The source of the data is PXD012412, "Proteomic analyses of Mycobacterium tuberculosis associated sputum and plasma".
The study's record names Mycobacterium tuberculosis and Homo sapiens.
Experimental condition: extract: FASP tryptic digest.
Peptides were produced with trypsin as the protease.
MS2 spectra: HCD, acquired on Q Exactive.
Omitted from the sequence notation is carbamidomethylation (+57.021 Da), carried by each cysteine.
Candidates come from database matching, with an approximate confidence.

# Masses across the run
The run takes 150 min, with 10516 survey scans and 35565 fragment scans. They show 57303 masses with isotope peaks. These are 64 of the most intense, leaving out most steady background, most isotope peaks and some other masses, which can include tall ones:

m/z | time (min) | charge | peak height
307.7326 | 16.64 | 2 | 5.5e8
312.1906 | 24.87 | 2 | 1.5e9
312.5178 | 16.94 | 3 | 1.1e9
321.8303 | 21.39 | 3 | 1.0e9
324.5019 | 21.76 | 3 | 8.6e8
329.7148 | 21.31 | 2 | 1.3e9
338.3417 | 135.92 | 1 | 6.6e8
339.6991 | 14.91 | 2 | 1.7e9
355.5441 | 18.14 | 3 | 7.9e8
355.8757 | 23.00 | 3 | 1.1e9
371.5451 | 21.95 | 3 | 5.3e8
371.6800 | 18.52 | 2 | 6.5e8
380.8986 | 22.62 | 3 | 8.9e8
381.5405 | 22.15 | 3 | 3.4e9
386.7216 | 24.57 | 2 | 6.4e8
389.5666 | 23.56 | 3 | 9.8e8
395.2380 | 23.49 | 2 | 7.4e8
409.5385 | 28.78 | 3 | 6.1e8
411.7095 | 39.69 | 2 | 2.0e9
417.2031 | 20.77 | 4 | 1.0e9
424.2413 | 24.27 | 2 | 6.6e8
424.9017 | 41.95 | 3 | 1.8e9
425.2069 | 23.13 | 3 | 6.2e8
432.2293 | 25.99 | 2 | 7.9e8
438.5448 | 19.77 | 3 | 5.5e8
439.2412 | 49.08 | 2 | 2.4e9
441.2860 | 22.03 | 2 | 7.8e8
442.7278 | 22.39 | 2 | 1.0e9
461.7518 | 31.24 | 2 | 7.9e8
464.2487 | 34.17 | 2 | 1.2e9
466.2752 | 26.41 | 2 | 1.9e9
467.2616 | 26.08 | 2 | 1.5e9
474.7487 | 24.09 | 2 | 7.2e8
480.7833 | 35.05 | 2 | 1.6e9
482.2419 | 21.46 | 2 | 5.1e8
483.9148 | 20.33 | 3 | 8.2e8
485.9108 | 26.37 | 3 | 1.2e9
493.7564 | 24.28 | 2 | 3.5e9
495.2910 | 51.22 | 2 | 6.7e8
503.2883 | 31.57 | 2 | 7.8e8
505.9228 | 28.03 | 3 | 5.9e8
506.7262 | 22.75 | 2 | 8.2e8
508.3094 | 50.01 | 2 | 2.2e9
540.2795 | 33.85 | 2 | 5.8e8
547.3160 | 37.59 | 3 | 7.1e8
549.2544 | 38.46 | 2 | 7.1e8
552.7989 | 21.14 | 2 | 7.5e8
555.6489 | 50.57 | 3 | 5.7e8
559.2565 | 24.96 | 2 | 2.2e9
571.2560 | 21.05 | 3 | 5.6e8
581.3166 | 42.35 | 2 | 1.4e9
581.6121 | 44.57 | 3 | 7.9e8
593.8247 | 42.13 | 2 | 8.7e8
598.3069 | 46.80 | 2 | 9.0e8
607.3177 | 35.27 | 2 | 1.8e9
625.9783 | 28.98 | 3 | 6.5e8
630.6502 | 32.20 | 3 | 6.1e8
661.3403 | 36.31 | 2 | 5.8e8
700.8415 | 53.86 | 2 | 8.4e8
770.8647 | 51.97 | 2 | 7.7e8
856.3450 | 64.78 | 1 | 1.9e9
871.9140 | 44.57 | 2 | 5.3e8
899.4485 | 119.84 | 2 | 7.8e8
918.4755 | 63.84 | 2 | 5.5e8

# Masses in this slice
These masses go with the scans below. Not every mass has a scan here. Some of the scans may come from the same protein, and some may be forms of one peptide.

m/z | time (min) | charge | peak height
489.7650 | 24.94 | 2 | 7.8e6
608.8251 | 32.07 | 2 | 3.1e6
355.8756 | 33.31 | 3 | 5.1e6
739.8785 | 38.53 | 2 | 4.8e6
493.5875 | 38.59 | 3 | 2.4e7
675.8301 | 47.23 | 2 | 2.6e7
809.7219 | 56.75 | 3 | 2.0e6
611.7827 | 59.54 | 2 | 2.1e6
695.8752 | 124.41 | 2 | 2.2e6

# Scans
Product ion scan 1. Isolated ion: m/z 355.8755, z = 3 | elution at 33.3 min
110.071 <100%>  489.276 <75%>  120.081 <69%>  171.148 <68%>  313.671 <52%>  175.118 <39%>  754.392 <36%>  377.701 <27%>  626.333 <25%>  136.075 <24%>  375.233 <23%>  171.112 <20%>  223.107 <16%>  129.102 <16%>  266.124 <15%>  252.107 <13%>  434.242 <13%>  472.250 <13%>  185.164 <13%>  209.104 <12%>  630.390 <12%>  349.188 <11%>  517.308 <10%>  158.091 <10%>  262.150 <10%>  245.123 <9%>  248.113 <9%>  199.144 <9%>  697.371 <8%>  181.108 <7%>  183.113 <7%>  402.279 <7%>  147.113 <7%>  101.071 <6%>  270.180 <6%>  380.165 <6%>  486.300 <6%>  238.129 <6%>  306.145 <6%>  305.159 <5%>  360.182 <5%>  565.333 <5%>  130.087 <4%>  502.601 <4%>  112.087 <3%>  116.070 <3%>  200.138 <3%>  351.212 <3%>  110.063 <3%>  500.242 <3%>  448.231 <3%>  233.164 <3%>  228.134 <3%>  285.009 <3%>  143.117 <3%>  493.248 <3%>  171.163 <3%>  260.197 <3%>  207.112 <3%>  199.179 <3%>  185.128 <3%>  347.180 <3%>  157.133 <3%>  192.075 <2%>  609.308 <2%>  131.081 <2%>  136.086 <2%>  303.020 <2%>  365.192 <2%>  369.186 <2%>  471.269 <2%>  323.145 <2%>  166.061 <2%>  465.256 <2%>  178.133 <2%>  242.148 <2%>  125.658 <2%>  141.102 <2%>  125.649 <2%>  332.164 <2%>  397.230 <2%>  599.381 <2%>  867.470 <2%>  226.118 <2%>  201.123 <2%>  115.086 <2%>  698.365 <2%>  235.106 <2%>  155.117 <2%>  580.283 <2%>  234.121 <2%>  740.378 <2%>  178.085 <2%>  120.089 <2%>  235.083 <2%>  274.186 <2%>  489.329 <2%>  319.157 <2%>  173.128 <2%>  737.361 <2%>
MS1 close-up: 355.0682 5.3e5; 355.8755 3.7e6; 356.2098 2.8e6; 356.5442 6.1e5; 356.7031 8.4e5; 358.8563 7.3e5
Fragment annotation:
110.071,immonium H
489.276,y4
171.148,a2
313.671,y5²⁺
175.118,y1
754.392,y7
377.701,y7²⁺
626.333,y5
375.233,y3
171.112,LG internal
266.124,GAH internal
252.107,HN internal
434.242,y8²⁺
472.250,y4-NH3
209.104,AH internal
349.188,y6²⁺
158.091,y1-NH3
262.150,y2
245.123,y2-NH3
199.144,b2
697.371,y6
181.108,AH-CO internal
183.113,LS-H2O internal
270.180,VLG internal
380.165,GAHN internal
305.159,y5-NH3²⁺
112.087,immonium R-NH3
200.138,NL-CO internal
228.134,NL internal
143.117,LG-CO internal
609.308,y5-NH3
365.192,HNL internal
369.186,y7-NH3²⁺
471.269,y4-H2O
323.145,AHN internal
242.148,LGA internal
867.470,y8
201.123,LS internal
173.128,LS-CO internal
737.361,y7-NH3
Sequence: VVLGAHNLSR
Est. probability: 99%
From: Neutrophil elastase (ELANE, P08246)

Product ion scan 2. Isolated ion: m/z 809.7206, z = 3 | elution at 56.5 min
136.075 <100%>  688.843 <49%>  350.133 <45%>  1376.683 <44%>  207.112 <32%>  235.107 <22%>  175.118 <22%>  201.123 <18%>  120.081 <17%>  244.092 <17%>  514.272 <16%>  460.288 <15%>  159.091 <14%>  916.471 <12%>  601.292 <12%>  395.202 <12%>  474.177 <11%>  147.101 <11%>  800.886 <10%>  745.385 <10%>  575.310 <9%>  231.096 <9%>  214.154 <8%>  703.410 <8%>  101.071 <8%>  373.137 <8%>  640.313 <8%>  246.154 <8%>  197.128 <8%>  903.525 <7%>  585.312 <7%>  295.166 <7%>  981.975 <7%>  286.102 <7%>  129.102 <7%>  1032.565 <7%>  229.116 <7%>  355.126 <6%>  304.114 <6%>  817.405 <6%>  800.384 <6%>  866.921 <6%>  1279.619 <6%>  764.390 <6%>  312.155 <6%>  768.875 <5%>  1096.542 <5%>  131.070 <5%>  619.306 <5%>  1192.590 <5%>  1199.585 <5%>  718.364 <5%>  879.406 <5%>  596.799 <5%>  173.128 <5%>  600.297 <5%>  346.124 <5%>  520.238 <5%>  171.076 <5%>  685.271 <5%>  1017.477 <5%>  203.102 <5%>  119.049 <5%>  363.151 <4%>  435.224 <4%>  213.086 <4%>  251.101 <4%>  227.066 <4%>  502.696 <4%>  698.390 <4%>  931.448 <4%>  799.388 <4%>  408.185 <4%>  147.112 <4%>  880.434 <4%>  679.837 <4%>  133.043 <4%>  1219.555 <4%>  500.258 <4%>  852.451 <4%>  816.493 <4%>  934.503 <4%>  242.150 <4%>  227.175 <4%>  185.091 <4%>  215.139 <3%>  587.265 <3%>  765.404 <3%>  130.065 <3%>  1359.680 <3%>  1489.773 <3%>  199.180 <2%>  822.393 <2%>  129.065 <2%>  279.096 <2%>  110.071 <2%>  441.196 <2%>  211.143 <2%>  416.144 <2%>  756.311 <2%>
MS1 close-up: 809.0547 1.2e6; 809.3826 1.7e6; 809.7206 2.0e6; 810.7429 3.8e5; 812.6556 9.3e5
Fragment annotation: -
Sequence: unassigned

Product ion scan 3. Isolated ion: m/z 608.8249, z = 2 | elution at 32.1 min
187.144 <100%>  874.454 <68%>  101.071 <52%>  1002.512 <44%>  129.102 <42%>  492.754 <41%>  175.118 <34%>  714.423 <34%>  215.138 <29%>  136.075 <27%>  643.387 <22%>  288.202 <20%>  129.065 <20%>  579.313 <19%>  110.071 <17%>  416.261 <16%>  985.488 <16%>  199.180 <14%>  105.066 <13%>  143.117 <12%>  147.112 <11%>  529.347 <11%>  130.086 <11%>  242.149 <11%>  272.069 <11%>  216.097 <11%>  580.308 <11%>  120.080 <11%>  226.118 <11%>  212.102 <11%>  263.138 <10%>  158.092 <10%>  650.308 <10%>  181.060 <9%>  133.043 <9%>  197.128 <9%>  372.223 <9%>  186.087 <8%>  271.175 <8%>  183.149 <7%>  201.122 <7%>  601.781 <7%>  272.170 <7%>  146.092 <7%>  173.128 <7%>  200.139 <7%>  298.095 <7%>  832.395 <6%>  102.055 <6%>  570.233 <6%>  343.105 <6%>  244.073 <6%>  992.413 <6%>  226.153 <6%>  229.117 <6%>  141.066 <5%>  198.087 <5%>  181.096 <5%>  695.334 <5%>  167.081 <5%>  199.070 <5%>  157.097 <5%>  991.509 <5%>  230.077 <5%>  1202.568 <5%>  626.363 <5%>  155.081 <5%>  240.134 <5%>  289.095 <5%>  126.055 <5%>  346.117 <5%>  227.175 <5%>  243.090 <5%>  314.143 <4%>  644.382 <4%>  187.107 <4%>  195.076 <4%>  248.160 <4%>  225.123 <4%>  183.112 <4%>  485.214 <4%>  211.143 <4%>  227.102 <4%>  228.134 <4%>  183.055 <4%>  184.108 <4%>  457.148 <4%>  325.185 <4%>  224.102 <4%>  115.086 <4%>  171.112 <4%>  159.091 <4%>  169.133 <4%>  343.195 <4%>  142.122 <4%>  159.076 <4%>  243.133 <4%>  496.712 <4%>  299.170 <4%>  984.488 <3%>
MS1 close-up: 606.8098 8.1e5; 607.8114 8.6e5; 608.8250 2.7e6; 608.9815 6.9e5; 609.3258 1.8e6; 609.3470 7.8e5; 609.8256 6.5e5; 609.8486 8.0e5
Fragment annotation:
187.144,a2
874.454,y7
101.071,immonium Q
1002.512,y8
175.118,y1
714.423,y6
215.138,b2
643.387,y5
288.202,y2
416.261,y3
985.488,y8-NH3
529.347,y4
158.092,y1-NH3
133.043,immonium C(cam)
197.128,b2-H2O
271.175,y2-NH3
626.363,y5-NH3
346.117,CAN internal
485.214,b4-H2O
325.185,b3-H2O
343.195,b3
299.170,ANI internal
Sequence: TLQCANIQLR
Est. probability: 99%
From: Kallikrein-13 (KLK13, Q9UKR3)

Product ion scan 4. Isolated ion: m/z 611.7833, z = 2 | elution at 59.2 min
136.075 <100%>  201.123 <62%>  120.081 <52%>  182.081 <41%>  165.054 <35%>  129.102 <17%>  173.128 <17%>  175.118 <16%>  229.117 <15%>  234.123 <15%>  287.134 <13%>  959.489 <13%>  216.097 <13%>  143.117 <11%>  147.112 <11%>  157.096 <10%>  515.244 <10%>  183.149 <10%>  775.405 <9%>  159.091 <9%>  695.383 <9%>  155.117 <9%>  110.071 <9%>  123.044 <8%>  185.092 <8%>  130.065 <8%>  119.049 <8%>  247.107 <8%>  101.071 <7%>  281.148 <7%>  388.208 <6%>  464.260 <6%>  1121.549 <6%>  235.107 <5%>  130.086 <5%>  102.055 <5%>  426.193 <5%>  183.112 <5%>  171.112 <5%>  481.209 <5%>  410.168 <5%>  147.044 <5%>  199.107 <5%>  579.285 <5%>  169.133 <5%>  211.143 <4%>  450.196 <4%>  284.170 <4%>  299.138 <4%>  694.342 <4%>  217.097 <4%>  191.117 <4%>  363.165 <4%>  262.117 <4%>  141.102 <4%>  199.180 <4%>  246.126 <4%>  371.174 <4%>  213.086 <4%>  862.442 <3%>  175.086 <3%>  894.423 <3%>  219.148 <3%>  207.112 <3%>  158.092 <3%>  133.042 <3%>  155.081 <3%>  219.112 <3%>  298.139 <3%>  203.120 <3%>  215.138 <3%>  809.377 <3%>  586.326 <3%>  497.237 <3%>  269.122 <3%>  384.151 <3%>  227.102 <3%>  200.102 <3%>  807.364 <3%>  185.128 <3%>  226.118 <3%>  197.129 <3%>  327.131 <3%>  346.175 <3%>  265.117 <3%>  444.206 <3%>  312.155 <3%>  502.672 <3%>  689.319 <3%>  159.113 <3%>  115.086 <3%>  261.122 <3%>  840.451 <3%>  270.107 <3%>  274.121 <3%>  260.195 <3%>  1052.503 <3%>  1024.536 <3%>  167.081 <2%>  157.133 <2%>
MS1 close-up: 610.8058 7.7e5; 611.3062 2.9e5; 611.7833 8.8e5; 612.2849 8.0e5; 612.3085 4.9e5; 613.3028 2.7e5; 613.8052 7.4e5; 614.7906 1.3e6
Fragment annotation:
136.075,immonium Y
201.123,a2
182.081,y1
229.117,b2
287.134,SQA internal
515.244,b5
101.071,immonium Q
281.148,y2
426.193,b4-H2O
450.196,SQAY internal
363.165,QAY internal
298.139,b3-H2O
497.237,b5-H2O
269.122,SQA-H2O internal
444.206,b4
Sequence: DISQAYYTVY
Est. probability: 75%
Other candidates: another sequence or form, 25%
From: Annexin A3 (ANXA3, P12429), if the peptide is right

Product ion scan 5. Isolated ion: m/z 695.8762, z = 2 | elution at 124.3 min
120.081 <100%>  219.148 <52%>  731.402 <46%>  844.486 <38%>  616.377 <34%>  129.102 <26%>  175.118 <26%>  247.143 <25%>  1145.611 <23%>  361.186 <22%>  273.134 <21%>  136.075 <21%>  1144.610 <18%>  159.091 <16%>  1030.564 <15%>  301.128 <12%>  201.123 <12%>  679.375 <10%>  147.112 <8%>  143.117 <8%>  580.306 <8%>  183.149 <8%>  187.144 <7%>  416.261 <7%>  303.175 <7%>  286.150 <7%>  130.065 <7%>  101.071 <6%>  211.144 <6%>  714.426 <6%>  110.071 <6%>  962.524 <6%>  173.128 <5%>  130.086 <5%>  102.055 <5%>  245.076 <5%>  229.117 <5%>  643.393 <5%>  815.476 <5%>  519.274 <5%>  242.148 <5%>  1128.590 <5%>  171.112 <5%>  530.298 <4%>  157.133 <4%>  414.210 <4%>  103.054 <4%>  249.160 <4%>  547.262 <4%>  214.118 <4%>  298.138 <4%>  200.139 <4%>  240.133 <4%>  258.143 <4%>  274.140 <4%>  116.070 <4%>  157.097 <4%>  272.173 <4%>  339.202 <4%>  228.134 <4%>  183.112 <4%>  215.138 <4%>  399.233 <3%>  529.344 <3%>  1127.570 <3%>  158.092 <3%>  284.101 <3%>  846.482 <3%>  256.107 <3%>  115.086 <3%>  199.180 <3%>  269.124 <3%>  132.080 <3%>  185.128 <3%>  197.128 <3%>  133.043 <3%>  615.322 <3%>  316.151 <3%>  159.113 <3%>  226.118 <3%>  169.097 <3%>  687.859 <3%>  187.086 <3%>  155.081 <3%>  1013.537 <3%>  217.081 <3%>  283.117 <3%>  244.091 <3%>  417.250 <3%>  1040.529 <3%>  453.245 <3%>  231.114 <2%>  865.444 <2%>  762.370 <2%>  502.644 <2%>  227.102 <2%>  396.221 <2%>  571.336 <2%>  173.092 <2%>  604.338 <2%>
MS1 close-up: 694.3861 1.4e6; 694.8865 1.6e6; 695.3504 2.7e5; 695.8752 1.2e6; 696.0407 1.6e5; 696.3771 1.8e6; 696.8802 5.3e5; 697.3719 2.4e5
Fragment annotation:
120.081,immonium F
219.148,a2
731.402,y6
844.486,y7
616.377,y5
175.118,y1
247.143,b2
1145.611,y9+i
361.186,b3
273.134,NW-CO internal
1144.610,y9
159.091,immonium W
1030.564,y8
301.128,NW internal
201.123,SI internal
416.261,y3
303.175,y2
286.150,y2-NH3
101.071,immonium Q
173.128,SI-CO internal
229.117,ID internal
519.274,a4
242.148,IQ internal
414.210,NWI internal
547.262,b4
214.118,VN internal
298.138,IDS-H2O internal
183.112,SI-H2O internal
399.233,y3-NH3
529.344,y4
158.092,y1-NH3
316.151,IDS internal
1013.537,y8-NH3
Sequence: FVNWIDSIIQR
Est. probability: 99%
From: Neutrophil elastase (ELANE, P08246)

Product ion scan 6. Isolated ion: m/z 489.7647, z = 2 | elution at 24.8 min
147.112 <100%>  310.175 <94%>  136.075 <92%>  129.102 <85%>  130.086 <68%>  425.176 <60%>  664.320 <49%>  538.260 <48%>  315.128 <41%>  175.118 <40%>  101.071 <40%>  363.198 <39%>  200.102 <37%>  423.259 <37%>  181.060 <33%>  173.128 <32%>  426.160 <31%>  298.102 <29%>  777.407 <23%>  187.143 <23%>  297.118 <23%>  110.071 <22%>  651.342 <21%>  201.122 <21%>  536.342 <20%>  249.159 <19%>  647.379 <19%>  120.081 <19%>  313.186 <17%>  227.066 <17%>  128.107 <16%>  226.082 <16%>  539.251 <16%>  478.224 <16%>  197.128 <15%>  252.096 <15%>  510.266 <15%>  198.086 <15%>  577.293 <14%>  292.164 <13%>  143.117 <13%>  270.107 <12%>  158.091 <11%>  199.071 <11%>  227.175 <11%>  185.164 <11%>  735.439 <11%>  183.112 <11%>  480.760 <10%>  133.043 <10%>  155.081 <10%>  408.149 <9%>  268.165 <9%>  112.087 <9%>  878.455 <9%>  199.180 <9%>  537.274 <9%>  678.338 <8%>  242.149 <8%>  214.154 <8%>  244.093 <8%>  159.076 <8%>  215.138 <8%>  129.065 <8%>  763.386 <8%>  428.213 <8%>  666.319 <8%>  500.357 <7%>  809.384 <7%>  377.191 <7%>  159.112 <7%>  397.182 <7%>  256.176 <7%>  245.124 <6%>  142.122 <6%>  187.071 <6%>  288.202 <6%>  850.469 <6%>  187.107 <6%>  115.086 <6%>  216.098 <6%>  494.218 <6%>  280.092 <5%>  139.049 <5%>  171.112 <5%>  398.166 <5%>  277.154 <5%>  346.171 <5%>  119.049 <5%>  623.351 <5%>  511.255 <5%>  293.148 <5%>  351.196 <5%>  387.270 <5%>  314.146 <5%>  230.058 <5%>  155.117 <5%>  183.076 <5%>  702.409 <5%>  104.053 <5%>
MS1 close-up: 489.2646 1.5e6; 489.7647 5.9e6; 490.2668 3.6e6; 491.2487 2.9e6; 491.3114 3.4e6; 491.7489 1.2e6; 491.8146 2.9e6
Fragment annotation:
147.112,y1
310.175,y2
136.075,immonium Y
129.102,y1-H2O
130.086,y1-NH3
425.176,b4-H2O
538.260,b5-H2O
315.128,b3
101.071,a1
200.102,AQ internal
423.259,y3
426.160,b4-NH3
298.102,b3-NH3
297.118,b3-H2O
651.342,b6-H2O
536.342,y4
249.159,LY-CO internal
647.379,y5-NH3
313.186,AQI internal
227.066,b2-NH3
226.082,b2-H2O
292.164,y2-H2O
227.175,IL internal
735.439,y6
480.760,parent-H2O²⁺
199.180,IL-CO internal
242.149,QI internal
214.154,QI-CO internal
244.093,b2
159.076,DA-CO internal
428.213,DAQI internal
187.071,DA internal
850.469,y7
216.098,a2
277.154,LY internal
293.148,y2-NH3
Sequence: QDAQILYK
Est. probability: 99%
From: Annexin A3 (ANXA3, P12429)
Probable second peptide in the scan: VTISVDTSR (2+), giving y1 175.118, b2 201.122, y3 363.198, y4 478.224, y5 577.293, y6 664.320, y7 777.407, y8 878.455

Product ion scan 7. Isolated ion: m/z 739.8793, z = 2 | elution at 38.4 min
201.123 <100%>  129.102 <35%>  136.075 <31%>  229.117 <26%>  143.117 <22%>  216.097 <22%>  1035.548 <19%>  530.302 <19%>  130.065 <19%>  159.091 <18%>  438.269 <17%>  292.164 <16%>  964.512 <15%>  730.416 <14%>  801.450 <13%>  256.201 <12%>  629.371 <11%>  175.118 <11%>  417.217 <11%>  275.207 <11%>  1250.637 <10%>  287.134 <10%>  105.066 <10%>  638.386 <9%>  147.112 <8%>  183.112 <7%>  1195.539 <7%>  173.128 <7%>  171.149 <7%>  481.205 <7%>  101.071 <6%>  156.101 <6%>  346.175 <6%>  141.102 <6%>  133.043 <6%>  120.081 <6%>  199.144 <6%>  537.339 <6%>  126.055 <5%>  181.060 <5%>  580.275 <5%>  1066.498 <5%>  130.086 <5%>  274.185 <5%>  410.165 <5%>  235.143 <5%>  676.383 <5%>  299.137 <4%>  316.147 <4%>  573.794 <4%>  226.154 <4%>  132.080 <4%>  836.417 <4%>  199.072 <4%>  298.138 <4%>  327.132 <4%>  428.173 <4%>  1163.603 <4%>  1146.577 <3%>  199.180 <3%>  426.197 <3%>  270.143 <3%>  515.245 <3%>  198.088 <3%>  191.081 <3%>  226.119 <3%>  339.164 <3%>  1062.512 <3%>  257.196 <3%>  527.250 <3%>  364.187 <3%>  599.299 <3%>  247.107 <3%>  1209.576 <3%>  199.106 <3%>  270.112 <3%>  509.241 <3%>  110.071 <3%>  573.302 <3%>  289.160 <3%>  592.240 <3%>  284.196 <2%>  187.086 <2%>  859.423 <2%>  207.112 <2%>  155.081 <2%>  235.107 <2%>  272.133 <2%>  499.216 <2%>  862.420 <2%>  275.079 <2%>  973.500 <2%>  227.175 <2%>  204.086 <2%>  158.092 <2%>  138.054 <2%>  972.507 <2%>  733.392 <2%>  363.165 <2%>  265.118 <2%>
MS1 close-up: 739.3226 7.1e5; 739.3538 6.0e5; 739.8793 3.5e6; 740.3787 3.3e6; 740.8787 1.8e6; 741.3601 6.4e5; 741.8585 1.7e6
Fragment annotation:
201.123,a2
129.102,y1-H2O
136.075,immonium Y
229.117,b2
1035.548,y8
438.269,y3
964.512,y7
801.450,y6
275.207,y2
1250.637,y10
287.134,SQA internal
638.386,y5
147.112,y1
101.071,immonium Q
346.175,YTV-H2O internal
537.339,y4
130.086,y1-NH3
316.147,b3
573.794,y9-NH3²⁺
298.138,b3-H2O
1163.603,y9
1146.577,y9-NH3
426.197,b4-H2O
515.245,b5
257.196,y2-H2O
527.250,YYTV internal
364.187,YTV internal
573.302,y9-H2O²⁺
499.216,AYYT internal
363.165,QAY internal
Sequence: DISQAYYTVYKK
Est. probability: 99%
From: Annexin A3 (ANXA3, P12429)

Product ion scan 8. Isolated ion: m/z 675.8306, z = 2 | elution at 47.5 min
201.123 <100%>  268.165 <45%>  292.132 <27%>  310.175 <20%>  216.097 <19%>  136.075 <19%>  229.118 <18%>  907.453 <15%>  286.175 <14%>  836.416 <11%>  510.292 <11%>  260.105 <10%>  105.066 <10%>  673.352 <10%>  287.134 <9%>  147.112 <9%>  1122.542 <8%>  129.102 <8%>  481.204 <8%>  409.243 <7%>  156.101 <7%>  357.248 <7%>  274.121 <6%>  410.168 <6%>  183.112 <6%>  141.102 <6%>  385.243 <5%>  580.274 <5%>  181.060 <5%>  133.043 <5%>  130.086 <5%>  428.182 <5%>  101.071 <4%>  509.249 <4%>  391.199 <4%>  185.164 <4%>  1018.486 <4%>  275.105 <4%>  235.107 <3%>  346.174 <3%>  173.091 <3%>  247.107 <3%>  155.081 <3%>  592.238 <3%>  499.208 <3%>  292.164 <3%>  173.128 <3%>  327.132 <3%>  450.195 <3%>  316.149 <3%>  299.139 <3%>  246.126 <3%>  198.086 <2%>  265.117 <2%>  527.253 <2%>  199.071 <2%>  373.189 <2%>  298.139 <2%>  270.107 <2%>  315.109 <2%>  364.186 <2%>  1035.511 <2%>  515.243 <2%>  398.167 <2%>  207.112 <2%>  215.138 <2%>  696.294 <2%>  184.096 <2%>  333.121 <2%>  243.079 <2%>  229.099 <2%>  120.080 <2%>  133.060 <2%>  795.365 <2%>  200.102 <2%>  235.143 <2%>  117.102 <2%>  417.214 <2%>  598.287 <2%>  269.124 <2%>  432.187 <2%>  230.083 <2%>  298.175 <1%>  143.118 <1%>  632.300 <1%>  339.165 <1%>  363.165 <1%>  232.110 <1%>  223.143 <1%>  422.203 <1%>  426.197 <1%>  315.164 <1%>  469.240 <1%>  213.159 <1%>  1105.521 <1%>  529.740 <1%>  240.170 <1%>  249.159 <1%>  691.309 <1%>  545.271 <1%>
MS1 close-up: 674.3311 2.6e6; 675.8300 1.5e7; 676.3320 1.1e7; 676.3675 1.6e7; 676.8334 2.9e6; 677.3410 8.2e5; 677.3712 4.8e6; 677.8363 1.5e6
Relative to scan 7, the neutral mass is about 128.10 Da lighter. Recurring here: scan 7's b2, b3, b5 and y1. Moved by the same mass: that scan's y3 to 310.175 (y2 here), y4 to 409.243 (y3 here), y5 to 510.292 (y4 here), y6 to 673.352 (y5 here), y7 to 836.416 (y6 here).
Fragment annotation:
201.123,a2
310.175,y2
216.097,SQ internal
136.075,immonium Y
229.118,b2
907.453,y7
836.416,y6
510.292,y4
673.352,y5
287.134,SQA internal
147.112,y1
1122.542,y9
129.102,y1-H2O
409.243,y3
410.168,YYT-H2O internal
130.086,y1-NH3
428.182,YYT internal
101.071,immonium Q
509.249,y8-H2O²⁺
1018.486,y8-NH3
235.107,AY internal
346.174,YTV-H2O internal
247.107,YT-H2O internal
292.164,y2-H2O
327.132,YY internal
450.195,SQAY internal
316.149,b3
299.139,YY-CO internal
198.086,SQ-H2O internal
265.117,YT internal
298.139,b3-H2O
364.186,YTV internal
1035.511,y8
515.243,b5
398.167,AYY internal
207.112,AY-CO internal
200.102,QA internal
269.124,SQA-H2O internal
363.165,QAY internal
426.197,b4-H2O
1105.521,y9-NH3
Sequence: DISQAYYTVYK
Est. probability: 99%
From: Annexin A3 (ANXA3, P12429)

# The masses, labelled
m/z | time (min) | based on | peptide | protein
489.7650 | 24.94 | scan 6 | QDAQILYK | ANXA3
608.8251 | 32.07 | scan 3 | TLQCANIQLR | KLK13
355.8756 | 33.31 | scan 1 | VVLGAHNLSR | ELANE
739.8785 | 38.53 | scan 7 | DISQAYYTVYKK | ANXA3
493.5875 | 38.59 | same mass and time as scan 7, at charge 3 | DISQAYYTVYKK | ANXA3
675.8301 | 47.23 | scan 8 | DISQAYYTVYK | ANXA3
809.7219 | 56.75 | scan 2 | unlabelled | -
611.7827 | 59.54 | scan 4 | DISQAYYTVY (uncertain) | ANXA3, if the peptide is right
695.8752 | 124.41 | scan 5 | FVNWIDSIIQR | ELANE

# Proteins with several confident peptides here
- Scans 1 and 5: 2 peptides of Neutrophil elastase (ELANE, P08246). These scans cover residues 82-91 and 238-248 of its 267 residues.
- Scans 6, 7 and 8: 3 peptides of Annexin A3 (ANXA3, P12429). These scans cover residues 127-138 and 177-184 of its 323 residues. Scan 4 may belong here too.